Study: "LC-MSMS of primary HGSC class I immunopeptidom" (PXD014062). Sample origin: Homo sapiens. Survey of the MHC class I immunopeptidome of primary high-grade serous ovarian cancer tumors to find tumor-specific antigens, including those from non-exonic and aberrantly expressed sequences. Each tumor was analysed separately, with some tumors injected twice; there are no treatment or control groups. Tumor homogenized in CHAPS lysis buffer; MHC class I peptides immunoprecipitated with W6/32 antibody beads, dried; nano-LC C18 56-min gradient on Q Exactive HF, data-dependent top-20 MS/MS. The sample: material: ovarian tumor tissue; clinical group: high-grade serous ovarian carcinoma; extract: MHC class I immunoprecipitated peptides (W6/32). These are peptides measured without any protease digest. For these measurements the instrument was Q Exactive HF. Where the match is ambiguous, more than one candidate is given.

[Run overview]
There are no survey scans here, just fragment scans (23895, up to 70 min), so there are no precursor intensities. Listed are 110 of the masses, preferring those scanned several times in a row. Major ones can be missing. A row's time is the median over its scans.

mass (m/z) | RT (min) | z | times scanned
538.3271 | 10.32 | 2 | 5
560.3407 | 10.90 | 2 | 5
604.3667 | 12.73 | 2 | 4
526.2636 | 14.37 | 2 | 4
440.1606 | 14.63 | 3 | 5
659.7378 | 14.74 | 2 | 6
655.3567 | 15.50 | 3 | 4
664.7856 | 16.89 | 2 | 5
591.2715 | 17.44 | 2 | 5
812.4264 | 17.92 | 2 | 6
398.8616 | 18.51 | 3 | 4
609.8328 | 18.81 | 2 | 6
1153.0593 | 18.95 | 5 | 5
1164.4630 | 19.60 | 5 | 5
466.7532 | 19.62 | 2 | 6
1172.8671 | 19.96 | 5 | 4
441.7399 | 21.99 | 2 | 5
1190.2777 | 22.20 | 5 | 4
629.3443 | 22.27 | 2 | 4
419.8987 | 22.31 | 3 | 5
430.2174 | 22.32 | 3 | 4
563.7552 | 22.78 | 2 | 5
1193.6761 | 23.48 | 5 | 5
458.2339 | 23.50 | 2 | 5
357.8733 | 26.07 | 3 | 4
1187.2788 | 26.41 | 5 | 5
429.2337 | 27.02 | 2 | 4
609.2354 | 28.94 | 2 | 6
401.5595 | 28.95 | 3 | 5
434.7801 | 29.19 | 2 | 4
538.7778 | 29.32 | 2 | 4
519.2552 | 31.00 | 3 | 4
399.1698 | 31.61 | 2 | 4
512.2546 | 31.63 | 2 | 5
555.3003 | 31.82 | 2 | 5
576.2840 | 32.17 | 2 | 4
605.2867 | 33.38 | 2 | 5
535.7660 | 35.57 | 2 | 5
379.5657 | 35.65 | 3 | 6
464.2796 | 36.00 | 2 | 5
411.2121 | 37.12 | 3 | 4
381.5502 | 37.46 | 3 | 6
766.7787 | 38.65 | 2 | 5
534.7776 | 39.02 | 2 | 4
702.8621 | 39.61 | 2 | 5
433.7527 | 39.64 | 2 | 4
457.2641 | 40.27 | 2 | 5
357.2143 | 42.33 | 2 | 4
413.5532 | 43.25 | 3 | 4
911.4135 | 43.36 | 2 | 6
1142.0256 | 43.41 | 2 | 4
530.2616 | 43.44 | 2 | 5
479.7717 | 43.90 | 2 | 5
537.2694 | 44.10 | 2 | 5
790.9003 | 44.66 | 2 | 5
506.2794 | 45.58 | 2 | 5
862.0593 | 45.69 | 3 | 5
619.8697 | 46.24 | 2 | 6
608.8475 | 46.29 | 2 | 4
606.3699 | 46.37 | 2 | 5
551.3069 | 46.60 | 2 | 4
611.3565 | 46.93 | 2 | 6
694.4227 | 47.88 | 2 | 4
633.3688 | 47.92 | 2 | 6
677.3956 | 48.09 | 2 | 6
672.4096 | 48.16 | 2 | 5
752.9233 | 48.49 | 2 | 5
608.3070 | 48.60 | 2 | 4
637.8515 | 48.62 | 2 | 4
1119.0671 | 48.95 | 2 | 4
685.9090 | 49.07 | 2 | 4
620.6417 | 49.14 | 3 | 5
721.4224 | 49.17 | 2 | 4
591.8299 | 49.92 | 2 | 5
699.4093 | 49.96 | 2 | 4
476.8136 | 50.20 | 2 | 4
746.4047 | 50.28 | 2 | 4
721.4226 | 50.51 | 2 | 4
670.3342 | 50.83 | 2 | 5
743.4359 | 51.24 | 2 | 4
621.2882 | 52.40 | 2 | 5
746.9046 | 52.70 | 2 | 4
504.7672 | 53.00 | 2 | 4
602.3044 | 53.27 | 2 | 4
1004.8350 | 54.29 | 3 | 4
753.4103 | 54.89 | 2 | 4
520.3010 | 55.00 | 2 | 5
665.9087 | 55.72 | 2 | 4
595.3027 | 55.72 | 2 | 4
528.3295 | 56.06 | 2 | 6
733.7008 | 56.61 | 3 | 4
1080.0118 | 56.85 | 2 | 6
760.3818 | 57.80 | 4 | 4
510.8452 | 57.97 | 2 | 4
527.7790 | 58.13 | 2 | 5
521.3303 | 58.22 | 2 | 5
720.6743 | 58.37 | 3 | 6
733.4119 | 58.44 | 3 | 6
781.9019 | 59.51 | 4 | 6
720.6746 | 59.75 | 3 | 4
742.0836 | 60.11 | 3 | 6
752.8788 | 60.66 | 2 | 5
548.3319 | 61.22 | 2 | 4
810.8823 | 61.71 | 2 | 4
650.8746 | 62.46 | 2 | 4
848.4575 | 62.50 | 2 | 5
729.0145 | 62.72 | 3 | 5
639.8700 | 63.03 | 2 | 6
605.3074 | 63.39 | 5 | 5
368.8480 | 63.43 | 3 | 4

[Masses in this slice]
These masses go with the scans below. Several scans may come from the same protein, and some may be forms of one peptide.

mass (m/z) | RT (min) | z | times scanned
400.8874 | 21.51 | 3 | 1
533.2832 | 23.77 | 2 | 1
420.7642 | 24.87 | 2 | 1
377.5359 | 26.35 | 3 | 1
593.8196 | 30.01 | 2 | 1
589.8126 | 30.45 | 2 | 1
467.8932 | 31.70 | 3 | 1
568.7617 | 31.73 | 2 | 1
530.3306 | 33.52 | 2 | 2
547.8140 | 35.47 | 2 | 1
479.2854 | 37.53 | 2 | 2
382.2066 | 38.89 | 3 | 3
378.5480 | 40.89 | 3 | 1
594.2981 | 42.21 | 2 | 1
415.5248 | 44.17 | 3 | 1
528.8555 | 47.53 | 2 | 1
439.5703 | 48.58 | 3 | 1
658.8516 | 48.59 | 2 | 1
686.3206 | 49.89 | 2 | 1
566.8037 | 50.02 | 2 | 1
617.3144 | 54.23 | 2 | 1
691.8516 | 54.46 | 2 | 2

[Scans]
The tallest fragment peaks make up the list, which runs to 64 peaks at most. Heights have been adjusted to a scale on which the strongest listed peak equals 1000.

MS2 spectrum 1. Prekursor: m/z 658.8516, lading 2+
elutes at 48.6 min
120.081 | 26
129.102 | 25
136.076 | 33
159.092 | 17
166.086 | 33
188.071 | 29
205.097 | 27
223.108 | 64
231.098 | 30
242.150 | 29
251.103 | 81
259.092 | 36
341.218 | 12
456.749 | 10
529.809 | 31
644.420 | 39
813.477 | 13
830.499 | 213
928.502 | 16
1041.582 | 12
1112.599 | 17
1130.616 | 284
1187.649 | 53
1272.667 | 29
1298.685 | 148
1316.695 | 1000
Ions assigned:
205.097 y1 +W
830.499 y6
529.809 y8++ +LD
1187.649 y9 +E
259.092 b2 +EE
456.749 b7++
1112.599 b9 +VT
813.477 y6-NH3
928.502 y7-NH3
1041.582 y8-NH3
231.098 a2
1316.695 precursor
159.092 W immonium
Proposed sequence: EELDLRRVTW [very high]

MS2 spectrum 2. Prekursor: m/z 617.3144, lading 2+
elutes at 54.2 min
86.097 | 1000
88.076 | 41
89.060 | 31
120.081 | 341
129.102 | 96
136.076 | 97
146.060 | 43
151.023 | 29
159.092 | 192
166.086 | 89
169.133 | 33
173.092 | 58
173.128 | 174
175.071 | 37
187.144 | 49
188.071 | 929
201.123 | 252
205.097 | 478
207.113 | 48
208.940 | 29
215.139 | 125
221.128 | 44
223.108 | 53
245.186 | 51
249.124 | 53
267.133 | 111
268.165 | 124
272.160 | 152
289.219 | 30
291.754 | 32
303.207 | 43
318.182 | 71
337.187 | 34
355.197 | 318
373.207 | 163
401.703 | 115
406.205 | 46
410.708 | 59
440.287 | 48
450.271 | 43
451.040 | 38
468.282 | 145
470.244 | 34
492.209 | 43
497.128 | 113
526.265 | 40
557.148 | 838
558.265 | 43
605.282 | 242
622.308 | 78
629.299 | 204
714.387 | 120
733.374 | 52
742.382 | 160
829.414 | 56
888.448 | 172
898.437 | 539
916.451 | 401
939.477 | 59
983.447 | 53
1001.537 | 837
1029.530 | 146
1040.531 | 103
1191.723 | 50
Ions assigned:
205.097 y1 +W
318.182 y2 +L
173.092 b2 +AT
558.265 b5 +DRN
629.299 b6 +A
742.382 b7 +L
829.414 b8 +S
916.451 b9 +S
1029.530 b10 +L
406.205 b8-H2O++
898.437 b9-H2O
714.387 a7
888.448 a9
1001.537 a10
272.160 internal ALS
86.097 L/I immonium
159.092 W immonium
Proposed sequence: ATDRNALSSLW [very high]

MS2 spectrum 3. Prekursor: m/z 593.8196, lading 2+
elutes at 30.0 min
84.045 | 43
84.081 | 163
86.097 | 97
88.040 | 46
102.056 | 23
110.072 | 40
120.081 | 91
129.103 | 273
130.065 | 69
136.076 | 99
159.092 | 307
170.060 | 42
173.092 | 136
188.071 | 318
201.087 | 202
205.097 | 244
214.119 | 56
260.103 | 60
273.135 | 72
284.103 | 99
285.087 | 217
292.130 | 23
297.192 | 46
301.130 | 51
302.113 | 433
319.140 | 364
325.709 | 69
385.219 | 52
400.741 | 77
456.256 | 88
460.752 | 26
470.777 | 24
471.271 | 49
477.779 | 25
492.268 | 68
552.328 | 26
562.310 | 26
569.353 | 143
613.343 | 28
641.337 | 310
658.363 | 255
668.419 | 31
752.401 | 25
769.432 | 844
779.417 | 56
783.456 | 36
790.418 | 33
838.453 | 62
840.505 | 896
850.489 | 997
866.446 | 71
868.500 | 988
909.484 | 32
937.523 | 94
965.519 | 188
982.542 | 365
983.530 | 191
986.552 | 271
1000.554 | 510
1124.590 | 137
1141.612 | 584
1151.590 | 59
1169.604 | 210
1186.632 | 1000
Ions assigned:
205.097 y1 +W
319.140 y2 +N
986.552 y8
201.087 b2 +AE
456.256 b4 +VR
641.337 b6 +AN
769.432 b7 +K
385.219 b7++
868.500 b8 +V
982.542 b9 +N
301.130 y2-H2O
302.113 y2-NH3
752.401 b7-NH3
850.489 b8-H2O
965.519 b9-NH3
173.092 a2
613.343 a6
840.505 a8
1186.632 precursor
214.119 internal VN
84.045 E-H2O immonium
84.081 K-NH3 immonium
102.056 E immonium
159.092 W immonium
Proposed sequence: AEVRANKVNW [very high]

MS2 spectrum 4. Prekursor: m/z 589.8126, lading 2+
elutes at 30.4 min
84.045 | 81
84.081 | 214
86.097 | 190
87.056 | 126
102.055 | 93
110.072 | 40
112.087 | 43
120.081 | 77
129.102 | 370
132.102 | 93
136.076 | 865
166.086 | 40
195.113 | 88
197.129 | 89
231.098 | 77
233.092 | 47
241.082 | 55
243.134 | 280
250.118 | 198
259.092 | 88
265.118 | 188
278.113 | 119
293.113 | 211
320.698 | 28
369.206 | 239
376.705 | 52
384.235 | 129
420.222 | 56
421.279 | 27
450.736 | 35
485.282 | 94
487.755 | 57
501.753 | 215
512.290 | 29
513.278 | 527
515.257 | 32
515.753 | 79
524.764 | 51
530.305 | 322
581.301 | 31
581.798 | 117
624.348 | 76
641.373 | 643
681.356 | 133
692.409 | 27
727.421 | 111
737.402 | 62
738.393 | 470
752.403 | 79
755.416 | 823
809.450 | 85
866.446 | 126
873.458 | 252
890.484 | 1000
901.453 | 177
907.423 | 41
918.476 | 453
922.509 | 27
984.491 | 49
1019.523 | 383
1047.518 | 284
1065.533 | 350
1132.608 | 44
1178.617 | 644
Ions assigned:
132.102 y1 +L
384.235 b3 +RLN
513.278 b4 +E
641.373 b5 +K
755.416 b6 +N
918.476 b7 +Y
1047.518 b8 +E
243.134 y2-H2O
624.348 b5-NH3
737.402 b6-H2O
738.393 b6-NH3
369.206 b6-H2O++
901.453 b7-NH3
450.736 b7-H2O++
515.257 b8-H2O++
515.753 b8-NH3++
485.282 a4
727.421 a6
890.484 a7
1019.523 a8
581.301 precursor-NH3++
1178.617 precursor
250.118 internal NY-CO
265.118 internal YE-CO
278.113 internal NY
293.113 internal YE
84.045 E-H2O immonium
84.081 K-NH3 immonium
86.097 L/I immonium
87.056 N immonium
102.055 E immonium
112.087 R-NH3 immonium
136.076 Y immonium
Proposed sequence: RLNEKNYEL [very high]

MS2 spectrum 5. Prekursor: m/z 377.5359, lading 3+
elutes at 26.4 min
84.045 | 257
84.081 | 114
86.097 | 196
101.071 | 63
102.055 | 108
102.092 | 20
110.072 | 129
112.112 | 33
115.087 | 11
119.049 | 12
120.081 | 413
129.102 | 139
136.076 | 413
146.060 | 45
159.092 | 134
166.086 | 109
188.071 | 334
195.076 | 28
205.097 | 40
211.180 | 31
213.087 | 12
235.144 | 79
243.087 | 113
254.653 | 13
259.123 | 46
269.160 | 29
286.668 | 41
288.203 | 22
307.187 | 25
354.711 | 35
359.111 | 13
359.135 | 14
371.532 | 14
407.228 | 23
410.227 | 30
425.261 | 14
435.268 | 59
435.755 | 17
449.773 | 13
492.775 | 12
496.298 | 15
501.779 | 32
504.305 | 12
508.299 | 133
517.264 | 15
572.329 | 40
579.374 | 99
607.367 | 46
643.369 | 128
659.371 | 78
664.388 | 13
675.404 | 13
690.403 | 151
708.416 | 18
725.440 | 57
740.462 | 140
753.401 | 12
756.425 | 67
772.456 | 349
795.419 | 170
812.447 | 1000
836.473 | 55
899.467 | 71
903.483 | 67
Ions assigned:
166.086 y1 +F
508.299 b4
254.653 b4++
607.367 b5 +V
708.416 b6 +T
354.711 b6++
836.473 b7 +Q
690.403 b6-H2O
410.227 b7-NH3++
579.374 a5
371.532 precursor-H2O+++
84.045 E-H2O immonium
86.097 L/I immonium
101.071 Q immonium
102.055 E immonium
110.072 H immonium
120.081 F immonium
Proposed sequence: LTRHVTQEF [very high]

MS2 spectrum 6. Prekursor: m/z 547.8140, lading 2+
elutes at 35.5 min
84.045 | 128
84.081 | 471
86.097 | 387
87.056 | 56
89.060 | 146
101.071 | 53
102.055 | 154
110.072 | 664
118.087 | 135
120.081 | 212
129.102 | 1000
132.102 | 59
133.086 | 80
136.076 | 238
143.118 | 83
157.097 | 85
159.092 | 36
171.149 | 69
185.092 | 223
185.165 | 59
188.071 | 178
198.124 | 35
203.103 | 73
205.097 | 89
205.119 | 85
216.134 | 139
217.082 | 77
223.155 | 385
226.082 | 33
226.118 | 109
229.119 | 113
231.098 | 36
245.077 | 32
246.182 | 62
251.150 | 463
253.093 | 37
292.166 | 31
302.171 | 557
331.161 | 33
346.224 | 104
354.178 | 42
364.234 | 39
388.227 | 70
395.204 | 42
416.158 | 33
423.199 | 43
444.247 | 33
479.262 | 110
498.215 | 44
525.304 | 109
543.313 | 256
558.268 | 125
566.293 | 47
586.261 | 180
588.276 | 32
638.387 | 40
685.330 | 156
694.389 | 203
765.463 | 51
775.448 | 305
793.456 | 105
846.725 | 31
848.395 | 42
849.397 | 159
Ions assigned:
118.087 y1 +V
205.119 y2 +S
302.171 y3 +P
251.150 b2 +HL
364.234 b3 +L
479.262 b4 +D
566.293 b5 +S
694.389 b6 +K
793.456 b7 +V
346.224 b3-H2O
775.448 b7-H2O
388.227 b7-H2O++
223.155 a2
765.463 a7
331.161 internal DSK
444.247 internal LDSK
84.081 K-NH3 immonium
86.097 L/I immonium
110.072 H immonium
Proposed sequence: HLLDSKVPSV [very high]

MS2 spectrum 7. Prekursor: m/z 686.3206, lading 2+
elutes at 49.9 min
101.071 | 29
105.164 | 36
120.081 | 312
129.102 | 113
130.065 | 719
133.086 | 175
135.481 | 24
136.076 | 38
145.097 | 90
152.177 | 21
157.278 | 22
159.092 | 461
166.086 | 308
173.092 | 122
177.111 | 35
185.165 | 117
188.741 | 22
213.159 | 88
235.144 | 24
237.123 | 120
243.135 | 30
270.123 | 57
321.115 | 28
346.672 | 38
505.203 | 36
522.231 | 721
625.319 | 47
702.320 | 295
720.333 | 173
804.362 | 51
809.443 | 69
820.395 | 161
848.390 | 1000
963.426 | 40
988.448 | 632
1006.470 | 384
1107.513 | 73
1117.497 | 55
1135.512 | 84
Ions assigned:
166.086 y1 +F
237.123 y2 +A
522.231 b4
720.333 b6 +PT
848.390 b7 +Q
1135.512 b9 +WT
505.203 b4-NH3
702.320 b6-H2O
1117.497 b9-H2O
820.395 a7
145.097 internal TA-CO
173.092 internal TA
101.071 Q immonium
120.081 F immonium
136.076 Y immonium
159.092 W immonium
Proposed sequence: RYSDPTQWTAF [very high]

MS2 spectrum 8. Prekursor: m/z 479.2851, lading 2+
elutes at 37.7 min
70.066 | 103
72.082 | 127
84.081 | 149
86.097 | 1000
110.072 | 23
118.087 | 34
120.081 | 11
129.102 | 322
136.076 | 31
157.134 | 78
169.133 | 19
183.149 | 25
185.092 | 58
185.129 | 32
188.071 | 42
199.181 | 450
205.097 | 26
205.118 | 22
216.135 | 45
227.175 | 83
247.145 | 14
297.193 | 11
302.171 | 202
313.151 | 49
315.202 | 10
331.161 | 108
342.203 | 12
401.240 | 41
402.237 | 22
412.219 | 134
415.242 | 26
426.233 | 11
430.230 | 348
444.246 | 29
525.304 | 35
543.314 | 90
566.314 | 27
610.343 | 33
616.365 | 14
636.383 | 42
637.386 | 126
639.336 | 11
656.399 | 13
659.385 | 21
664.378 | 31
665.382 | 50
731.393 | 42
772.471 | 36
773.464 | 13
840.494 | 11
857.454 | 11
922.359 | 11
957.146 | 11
Against scan 6, the neutral mass is about 137.06 Da lighter. Recurring here: scan 6's y1, y2 and y3. Shifted by that mass: scan 6's b3 to 227.175 (b2 here), b4 to 342.203 (b3 here), b7 to 656.399 (b6 here).
Ions assigned:
118.087 y1 +V
205.118 y2 +S
302.171 y3 +P
401.240 y4 +V
616.365 y6 +SK
731.393 y7 +D
227.175 b2 +LL
342.203 b3 +D
656.399 b6 +SKV
199.181 a2
185.092 internal PS
216.135 internal SK
297.193 internal SKV-H2O
313.151 internal DSK-H2O
315.202 internal SKV
331.161 internal DSK
430.230 internal DSKV
444.246 internal LDSK
70.066 P immonium
72.082 V immonium
84.081 K-NH3 immonium
86.097 L/I immonium
Proposed sequence: LLDSKVPSV [very high]

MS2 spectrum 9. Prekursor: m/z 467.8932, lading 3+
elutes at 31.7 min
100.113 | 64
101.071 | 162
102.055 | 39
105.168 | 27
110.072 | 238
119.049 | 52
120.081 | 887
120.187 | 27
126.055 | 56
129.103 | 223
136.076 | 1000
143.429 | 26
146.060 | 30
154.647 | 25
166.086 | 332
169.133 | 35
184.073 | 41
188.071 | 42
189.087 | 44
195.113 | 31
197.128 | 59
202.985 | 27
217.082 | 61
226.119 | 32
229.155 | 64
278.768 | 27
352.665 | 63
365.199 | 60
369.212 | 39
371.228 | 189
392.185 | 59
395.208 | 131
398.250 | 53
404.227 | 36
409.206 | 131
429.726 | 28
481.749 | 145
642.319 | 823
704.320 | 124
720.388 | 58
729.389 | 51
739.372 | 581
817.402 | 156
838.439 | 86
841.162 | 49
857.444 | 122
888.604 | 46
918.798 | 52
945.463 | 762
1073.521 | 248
Ions assigned:
166.086 y1 +F
217.082 b2 +SE
704.320 b6
352.665 b6++
817.402 b7 +L
409.206 b7++
945.463 b8 +Q
1073.521 b9 +Q
189.087 a2
101.071 Q immonium
102.055 E immonium
110.072 H immonium
120.081 F immonium
136.076 Y immonium
Proposed sequence: SEHGRHLQQYF [very high]

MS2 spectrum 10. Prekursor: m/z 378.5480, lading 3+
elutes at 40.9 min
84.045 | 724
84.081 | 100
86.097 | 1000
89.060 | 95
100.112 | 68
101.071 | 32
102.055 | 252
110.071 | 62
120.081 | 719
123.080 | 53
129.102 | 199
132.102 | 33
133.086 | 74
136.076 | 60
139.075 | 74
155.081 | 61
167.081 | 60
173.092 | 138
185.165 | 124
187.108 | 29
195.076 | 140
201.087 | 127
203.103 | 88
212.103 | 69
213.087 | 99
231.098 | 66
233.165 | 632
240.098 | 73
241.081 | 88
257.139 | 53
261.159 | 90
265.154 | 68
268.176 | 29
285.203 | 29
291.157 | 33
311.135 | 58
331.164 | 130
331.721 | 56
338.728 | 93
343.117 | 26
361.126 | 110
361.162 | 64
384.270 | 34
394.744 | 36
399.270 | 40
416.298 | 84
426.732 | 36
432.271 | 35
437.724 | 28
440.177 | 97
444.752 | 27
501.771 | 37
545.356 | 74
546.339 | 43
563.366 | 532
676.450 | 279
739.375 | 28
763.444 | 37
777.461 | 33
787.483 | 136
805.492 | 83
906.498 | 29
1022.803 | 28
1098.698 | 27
Ions assigned:
132.102 y1 +I
416.298 y3 +RK
563.366 y4 +F
676.450 y5 +L
338.728 y5++
805.492 y6 +E
437.724 b7++
501.771 b8++ +K
399.270 y3-NH3
545.356 y4-H2O
546.339 y4-NH3
787.483 y6-H2O
240.098 b2-H2O
241.081 b2-NH3
311.135 b3-H2O
440.177 b4-H2O
101.071 a1
173.092 internal EA-CO
201.087 internal EA
233.165 internal LF-CO
261.159 internal LF
285.203 internal RK
432.271 internal FRK
84.045 E-H2O immonium
84.081 K-NH3 immonium
86.097 L/I immonium
102.055 E immonium
120.081 F immonium
Proposed sequence: QEAELFRKI [very high]

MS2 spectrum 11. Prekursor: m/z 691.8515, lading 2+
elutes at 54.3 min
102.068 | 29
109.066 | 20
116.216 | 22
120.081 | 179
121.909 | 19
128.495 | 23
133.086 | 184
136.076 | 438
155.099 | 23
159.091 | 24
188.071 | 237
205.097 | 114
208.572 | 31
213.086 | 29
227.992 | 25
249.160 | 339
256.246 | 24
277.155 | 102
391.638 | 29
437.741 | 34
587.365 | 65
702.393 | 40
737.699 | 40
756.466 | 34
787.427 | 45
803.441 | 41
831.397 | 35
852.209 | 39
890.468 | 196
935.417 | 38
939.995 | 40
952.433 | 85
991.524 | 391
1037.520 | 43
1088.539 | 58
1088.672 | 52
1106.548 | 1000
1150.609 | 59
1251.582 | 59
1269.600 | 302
Ions assigned:
205.097 y1 +W
587.365 y4 +RLL
702.393 y5 +D
803.441 y6 +T
890.468 y7 +S
991.524 y8 +T
1106.548 y9 +D
1269.600 y10 +Y
277.155 b2 +IY
952.433 b8
1088.539 y9-H2O
935.417 b8-NH3
249.160 a2
136.076 Y immonium
159.091 W immonium
Proposed sequence: IYDTSTDRLLW [very high]

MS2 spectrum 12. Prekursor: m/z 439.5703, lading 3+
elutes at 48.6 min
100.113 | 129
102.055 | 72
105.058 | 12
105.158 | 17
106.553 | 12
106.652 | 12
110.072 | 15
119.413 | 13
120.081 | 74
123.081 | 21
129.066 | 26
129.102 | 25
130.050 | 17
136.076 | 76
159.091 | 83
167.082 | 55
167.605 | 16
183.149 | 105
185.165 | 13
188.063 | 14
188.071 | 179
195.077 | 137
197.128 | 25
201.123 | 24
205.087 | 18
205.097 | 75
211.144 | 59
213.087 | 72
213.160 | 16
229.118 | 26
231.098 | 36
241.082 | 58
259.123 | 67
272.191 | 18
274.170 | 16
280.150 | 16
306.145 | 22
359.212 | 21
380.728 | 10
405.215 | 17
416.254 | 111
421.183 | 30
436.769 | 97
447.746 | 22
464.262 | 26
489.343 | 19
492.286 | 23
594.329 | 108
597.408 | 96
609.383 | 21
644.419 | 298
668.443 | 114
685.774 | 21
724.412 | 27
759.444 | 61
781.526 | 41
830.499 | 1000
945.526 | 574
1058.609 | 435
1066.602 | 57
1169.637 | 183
Ions assigned:
205.097 y1 +W
306.145 y2 +T
405.215 y3 +V
359.212 y5++ +RR
830.499 y6 +L
945.526 y7 +D
1058.609 y8 +L
594.329 y9++ +E
464.262 y7-H2O++
1169.637 y9-H2O
241.082 b2-H2O
447.746 b7-H2O++
102.055 a1
231.098 a2
201.123 internal VT
229.118 internal LD
159.091 W immonium
Proposed sequence: EELDLRRVTW [very high]

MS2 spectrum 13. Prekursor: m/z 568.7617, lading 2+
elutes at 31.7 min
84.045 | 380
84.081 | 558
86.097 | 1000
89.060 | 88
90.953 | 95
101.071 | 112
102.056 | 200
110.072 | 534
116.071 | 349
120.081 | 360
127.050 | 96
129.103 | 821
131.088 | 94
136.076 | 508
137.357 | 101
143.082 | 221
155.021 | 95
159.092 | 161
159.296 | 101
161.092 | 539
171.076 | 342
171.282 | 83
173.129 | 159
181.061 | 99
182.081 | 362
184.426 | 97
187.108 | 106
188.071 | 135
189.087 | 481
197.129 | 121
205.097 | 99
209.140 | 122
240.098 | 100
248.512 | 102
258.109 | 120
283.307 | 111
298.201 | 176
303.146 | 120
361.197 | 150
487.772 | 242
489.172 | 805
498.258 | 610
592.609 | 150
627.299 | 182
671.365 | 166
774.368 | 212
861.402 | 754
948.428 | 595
Ions assigned:
205.097 y1 +W
361.197 y2 +R
498.258 y3 +H
627.299 y4 +E
774.368 y5 +F
861.402 y6 +S
948.428 y7 +S
189.087 b2 +ST
171.076 b2-H2O
258.109 b3-H2O
161.092 a2
84.045 E-H2O immonium
102.056 E immonium
110.072 H immonium
120.081 F immonium
159.092 W immonium
Proposed sequence: STSSFEHRW [very high]

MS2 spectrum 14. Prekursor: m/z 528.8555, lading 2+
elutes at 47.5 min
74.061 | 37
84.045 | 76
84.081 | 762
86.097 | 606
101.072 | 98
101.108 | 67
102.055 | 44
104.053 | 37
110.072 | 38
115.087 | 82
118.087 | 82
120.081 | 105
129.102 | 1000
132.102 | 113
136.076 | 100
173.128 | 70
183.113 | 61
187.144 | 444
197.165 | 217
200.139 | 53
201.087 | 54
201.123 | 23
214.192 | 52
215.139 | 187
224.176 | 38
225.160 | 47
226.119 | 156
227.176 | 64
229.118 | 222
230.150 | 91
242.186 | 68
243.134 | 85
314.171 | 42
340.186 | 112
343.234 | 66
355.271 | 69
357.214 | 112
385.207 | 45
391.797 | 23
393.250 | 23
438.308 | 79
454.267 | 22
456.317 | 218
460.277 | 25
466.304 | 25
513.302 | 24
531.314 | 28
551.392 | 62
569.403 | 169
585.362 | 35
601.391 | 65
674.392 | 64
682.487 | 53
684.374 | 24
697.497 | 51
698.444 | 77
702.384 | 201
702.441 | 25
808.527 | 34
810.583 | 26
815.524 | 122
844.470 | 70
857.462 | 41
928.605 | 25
Ions assigned:
118.087 y1 +V
601.391 y5
702.441 y6 +T
815.524 y7 +L
928.605 y8 +I
242.186 b2 +KI
355.271 b3 +L
456.317 b4 +T
697.497 b6 +KL
810.583 b7 +L
229.118 y2-H2O
224.176 b2-H2O
225.160 b2-NH3
438.308 b4-H2O
101.108 a1
214.192 a2
343.234 internal LTK
74.061 T immonium
84.045 E-H2O immonium
84.081 K-NH3 immonium
86.097 L/I immonium
102.055 E immonium
Proposed sequence: KILTKLLEV [high]

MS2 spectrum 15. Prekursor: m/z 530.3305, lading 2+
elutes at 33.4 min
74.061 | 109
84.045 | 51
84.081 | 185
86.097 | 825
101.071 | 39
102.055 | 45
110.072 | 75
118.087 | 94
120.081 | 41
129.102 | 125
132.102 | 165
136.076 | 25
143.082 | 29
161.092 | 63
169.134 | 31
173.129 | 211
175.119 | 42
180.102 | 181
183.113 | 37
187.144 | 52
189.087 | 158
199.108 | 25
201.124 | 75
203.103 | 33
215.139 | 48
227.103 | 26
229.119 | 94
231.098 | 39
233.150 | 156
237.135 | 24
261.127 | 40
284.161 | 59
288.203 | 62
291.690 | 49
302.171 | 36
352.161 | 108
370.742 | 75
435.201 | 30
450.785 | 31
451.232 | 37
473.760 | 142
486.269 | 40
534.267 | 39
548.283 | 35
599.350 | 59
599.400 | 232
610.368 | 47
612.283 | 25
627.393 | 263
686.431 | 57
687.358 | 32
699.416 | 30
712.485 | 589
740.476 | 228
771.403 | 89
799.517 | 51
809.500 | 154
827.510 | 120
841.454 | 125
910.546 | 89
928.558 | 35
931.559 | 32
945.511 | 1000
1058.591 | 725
Ions assigned:
132.102 y1 +I
233.150 y2 +T
931.559 y8
627.393 b5
740.476 b6 +I
370.742 b6++
827.510 b7 +S
928.558 b8 +T
215.139 y2-H2O
302.171 y3-H2O
610.368 b5-NH3
809.500 b7-H2O
910.546 b8-H2O
599.400 a5
712.485 a6
799.517 a7
74.061 T immonium
84.045 Q-NH3 immonium
84.081 K-NH3 immonium
86.097 L/I immonium
101.071 Q immonium
Proposed sequence: KTRQIISTI [very high]

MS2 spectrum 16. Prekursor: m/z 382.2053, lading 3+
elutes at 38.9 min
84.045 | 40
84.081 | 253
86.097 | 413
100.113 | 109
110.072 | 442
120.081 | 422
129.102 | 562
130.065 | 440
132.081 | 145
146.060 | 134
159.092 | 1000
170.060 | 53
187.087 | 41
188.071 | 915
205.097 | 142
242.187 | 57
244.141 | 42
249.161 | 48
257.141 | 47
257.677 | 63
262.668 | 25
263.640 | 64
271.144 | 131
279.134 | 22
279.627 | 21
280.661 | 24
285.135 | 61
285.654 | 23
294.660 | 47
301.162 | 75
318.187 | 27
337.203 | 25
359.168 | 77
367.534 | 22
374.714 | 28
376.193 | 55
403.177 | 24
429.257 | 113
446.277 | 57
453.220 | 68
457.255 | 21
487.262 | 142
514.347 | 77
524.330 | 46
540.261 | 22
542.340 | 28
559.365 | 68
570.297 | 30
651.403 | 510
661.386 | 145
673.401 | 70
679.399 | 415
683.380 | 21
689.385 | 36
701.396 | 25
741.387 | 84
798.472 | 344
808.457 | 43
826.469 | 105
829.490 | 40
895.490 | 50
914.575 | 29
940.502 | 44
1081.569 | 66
Ions assigned:
205.097 y1 +W
301.162 b3 +GSR
429.257 b4 +K
542.340 b5 +I
679.399 b6 +H
826.469 b7 +F
187.087 y1-H2O
524.330 b5-H2O
262.668 b5-H2O++
661.386 b6-H2O
808.457 b7-H2O
514.347 a5
651.403 a6
798.472 a7
84.081 K-NH3 immonium
86.097 L/I immonium
110.072 H immonium
120.081 F immonium
159.092 W immonium
Proposed sequence: GSRKIHFNW [very high]
Likely also present: SRDKTIKLW (3+), giving b2 244.141, b3 359.168, y3 446.277, b4 487.262, b6 701.396, b7 829.490

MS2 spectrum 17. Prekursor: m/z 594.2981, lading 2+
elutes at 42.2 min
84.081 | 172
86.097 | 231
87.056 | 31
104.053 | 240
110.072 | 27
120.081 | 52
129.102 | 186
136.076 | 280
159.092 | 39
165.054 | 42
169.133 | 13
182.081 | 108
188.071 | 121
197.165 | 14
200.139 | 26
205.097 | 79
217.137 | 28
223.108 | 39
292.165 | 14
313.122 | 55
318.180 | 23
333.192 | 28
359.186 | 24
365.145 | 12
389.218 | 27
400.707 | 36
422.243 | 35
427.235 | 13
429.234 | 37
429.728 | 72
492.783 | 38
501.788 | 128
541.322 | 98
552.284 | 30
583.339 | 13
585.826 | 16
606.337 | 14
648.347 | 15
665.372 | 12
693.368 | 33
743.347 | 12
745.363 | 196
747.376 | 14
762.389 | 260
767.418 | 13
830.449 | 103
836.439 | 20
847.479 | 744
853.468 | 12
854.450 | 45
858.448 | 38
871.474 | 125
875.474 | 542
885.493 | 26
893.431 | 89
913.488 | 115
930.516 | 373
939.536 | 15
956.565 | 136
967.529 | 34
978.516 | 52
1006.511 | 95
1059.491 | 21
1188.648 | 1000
Ions assigned:
182.081 y1 +Y
313.122 y2 +M
1059.491 y8
648.347 b5
762.389 b6 +N
875.474 b7 +L
1006.511 b8 +M
745.363 b6-NH3
858.448 b7-NH3
429.234 b7-H2O++
429.728 b7-NH3++
847.479 a7
978.516 a8
84.081 K-NH3 immonium
86.097 L/I immonium
87.056 N immonium
104.053 M immonium
120.081 F immonium
136.076 Y immonium
Proposed sequence: KSREFNLMY [very high]

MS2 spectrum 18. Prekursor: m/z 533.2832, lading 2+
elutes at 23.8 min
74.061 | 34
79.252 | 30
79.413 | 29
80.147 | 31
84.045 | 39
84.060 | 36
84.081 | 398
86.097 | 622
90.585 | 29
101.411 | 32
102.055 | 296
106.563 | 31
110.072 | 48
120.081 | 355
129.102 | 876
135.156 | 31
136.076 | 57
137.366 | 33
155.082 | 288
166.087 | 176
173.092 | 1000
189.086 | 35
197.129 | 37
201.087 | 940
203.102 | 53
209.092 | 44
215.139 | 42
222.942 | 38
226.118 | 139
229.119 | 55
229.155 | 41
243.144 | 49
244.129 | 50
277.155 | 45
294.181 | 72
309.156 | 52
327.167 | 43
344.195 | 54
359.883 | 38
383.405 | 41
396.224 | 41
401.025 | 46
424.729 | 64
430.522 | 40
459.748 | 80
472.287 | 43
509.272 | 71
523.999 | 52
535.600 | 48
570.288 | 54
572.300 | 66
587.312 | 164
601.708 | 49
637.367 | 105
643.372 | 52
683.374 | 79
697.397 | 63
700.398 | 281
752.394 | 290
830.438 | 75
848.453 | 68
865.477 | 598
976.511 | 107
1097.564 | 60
Ions assigned:
166.087 y1 +F
294.181 y2 +K
509.272 y4 +TN
637.367 y5 +K
752.394 y6 +D
865.477 y7 +L
201.087 b2 +AE
277.155 y2-NH3
848.453 y7-NH3
424.729 y7-NH3++
976.511 y8-H2O
173.092 a2
229.119 internal LD
243.144 internal NK
244.129 internal DK
344.195 internal KTN
472.287 internal KTNK
74.061 T immonium
84.045 E-H2O immonium
84.081 K-NH3 immonium
86.097 L/I immonium
102.055 E immonium
120.081 F immonium
Proposed sequence: AELDKTNKF [very high]

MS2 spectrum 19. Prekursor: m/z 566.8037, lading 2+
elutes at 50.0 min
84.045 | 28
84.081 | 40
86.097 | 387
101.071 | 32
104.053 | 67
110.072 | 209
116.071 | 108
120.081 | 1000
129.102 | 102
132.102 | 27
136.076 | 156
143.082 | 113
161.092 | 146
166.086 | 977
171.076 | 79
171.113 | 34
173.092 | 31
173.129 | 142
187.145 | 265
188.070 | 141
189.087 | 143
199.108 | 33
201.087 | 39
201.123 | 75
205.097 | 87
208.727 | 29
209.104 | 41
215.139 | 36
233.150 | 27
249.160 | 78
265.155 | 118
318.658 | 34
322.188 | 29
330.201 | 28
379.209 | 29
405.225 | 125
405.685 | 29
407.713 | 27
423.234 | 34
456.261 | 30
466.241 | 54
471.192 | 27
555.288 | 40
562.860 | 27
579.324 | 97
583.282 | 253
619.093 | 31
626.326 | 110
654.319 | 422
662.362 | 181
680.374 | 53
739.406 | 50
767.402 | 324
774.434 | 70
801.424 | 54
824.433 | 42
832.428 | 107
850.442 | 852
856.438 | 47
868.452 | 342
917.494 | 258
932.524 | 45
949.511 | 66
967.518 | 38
Ions assigned:
166.086 y1 +F
265.155 y2 +V
189.087 b2 +ST
583.282 b6
654.319 b7 +A
767.402 b8 +I
868.452 b9 +T
967.518 b10 +V
171.076 b2-H2O
318.658 b7-H2O++
850.442 b9-H2O
949.511 b10-H2O
161.092 a2
555.288 a6
626.326 a7
739.406 a8
171.113 internal GI
173.129 internal TV-CO
187.145 internal IT-CO
201.123 internal TV
209.104 internal HA
215.139 internal IT
322.188 internal IHA
379.209 internal GIHA
423.234 internal HAIT
86.097 L/I immonium
110.072 H immonium
120.081 F immonium
Proposed sequence: STSGIHAITVF [high]

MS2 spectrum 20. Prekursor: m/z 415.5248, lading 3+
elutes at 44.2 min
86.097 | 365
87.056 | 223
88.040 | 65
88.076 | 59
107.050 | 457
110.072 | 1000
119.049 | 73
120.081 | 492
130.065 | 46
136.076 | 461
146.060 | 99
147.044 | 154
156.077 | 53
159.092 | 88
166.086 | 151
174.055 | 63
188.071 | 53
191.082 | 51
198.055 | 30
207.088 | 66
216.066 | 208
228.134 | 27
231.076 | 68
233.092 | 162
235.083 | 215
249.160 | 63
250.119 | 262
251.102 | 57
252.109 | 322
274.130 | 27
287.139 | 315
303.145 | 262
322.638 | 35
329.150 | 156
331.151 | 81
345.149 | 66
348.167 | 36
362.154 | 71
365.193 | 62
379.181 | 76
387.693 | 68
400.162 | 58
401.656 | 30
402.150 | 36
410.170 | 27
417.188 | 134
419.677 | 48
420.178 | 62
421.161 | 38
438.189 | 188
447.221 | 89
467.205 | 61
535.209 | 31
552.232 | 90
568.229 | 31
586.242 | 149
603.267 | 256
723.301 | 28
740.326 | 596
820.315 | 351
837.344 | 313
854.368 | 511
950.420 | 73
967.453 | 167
Ions assigned:
166.086 y1 +F
303.145 y2 +H
417.188 y3 +N
603.267 y4 +W
740.326 y5 +H
854.368 y6 +N
967.453 y7 +L
400.162 y3-NH3
586.242 y4-NH3
723.301 y5-NH3
362.154 y5-NH3++
837.344 y6-NH3
950.420 y7-NH3
87.056 a1
250.119 a2
228.134 internal LN
252.109 internal NH
365.193 internal LNH
438.189 internal NHW
552.232 internal NHWN
86.097 L/I immonium
110.072 H immonium
120.081 F immonium
136.076 Y immonium
159.092 W immonium
Proposed sequence: NYLNHWNHF [very high]

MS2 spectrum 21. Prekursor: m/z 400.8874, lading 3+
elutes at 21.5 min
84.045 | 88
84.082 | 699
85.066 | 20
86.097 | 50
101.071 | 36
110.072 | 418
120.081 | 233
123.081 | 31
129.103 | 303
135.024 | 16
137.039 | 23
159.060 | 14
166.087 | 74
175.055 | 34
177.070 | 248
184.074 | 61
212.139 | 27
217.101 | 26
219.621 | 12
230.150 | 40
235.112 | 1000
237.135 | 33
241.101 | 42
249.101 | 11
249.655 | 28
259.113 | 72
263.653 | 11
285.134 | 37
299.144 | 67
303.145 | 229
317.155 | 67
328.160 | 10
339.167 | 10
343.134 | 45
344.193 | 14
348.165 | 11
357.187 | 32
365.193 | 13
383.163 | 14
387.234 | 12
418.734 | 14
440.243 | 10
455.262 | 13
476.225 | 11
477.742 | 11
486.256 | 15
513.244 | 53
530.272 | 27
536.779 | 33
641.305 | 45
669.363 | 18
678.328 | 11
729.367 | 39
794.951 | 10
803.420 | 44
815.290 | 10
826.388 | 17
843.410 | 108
Ions assigned:
166.087 y1 +F
303.145 y2 +H
530.272 y4 +QV
729.367 y6 +AQ
843.410 y7 +N
486.256 y8++ +K
536.779 y9++ +T
230.150 b2 +KT
285.134 y2-H2O
513.244 y4-NH3
641.305 y5-NH3
826.388 y7-NH3
477.742 y8-NH3++
212.139 b2-H2O
455.262 b4-NH3
263.653 b5-NH3++
328.160 internal AQQ
344.193 internal TKN
365.193 internal QVH
84.045 Q-NH3 immonium
84.082 K-NH3 immonium
101.071 Q immonium
110.072 H immonium
120.081 F immonium
Proposed sequence: KTKNAQQVHF [very high]

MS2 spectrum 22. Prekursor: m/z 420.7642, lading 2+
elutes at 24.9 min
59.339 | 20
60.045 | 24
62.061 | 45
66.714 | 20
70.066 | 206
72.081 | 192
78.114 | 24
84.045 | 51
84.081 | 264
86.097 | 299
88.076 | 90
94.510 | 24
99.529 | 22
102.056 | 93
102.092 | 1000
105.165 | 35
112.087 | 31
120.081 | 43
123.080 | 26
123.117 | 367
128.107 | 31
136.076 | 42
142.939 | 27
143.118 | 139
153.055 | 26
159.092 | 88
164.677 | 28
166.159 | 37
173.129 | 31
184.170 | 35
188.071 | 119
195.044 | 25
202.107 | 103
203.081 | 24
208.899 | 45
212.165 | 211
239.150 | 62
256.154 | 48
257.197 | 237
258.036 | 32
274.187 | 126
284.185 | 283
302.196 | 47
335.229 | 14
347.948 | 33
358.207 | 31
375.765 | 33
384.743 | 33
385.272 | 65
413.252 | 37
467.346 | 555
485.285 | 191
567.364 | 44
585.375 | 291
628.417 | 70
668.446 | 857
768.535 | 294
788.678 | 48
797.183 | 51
Ions assigned: none
Proposed sequence: not identified

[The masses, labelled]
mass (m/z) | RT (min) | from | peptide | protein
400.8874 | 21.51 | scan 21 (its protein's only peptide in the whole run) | KTKNAQQVHF | E4F1 (rests on one peptide)
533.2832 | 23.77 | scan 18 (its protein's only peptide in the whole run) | AELDKTNKF | ARHGAP26 (rests on one peptide)
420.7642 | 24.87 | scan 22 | unknown | -
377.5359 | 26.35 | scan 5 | LTRHVTQEF | ITGB4
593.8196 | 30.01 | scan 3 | AEVRANKVNW | ATP6V1H
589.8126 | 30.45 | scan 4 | RLNEKNYEL | ATP6V1H
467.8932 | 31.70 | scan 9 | SEHGRHLQQYF | USP9X
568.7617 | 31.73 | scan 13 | STSSFEHRW | ARFGEF2
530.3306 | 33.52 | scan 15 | KTRQIISTI | FDFT1
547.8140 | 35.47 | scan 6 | HLLDSKVPSV | ITGB4
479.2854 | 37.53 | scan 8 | LLDSKVPSV | ITGB4
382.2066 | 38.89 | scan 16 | GSRKIHFNW | ITGB4
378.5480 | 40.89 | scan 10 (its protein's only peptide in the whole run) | QEAELFRKI | FAM161B (rests on one peptide)
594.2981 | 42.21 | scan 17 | KSREFNLMY | IRF6
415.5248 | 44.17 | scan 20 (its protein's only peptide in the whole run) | NYLNHWNHF | FN3K (rests on one peptide)
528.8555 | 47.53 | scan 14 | KILTKLLEV | ATP6V1H
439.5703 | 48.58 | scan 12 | EELDLRRVTW | ITGB4
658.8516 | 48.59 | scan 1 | EELDLRRVTW | ITGB4
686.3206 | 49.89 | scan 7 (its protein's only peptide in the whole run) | RYSDPTQWTAF | ST14 (rests on one peptide)
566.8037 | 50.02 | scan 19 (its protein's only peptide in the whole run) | STSGIHAITVF | TMC6 (rests on one peptide)
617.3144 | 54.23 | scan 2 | ATDRNALSSLW | EIF3E
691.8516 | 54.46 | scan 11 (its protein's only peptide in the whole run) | IYDTSTDRLLW | ISG20 (rests on one peptide)

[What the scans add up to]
- Scans 1, 5, 6, 8, 12 and 16: 5 peptides of Integrin beta-4 (ITGB4, P16144). These scans cover residues 1139-1147, 1172-1181, 1381-1390 and 1792-1800 of its 1822 residues.
- Scans 3, 4 and 14: 3 peptides of V-type proton ATPase subunit H (ATP6V1H, Q9UI12). These scans cover residues 24-33, 382-390 and 392-400 of its 483 residues.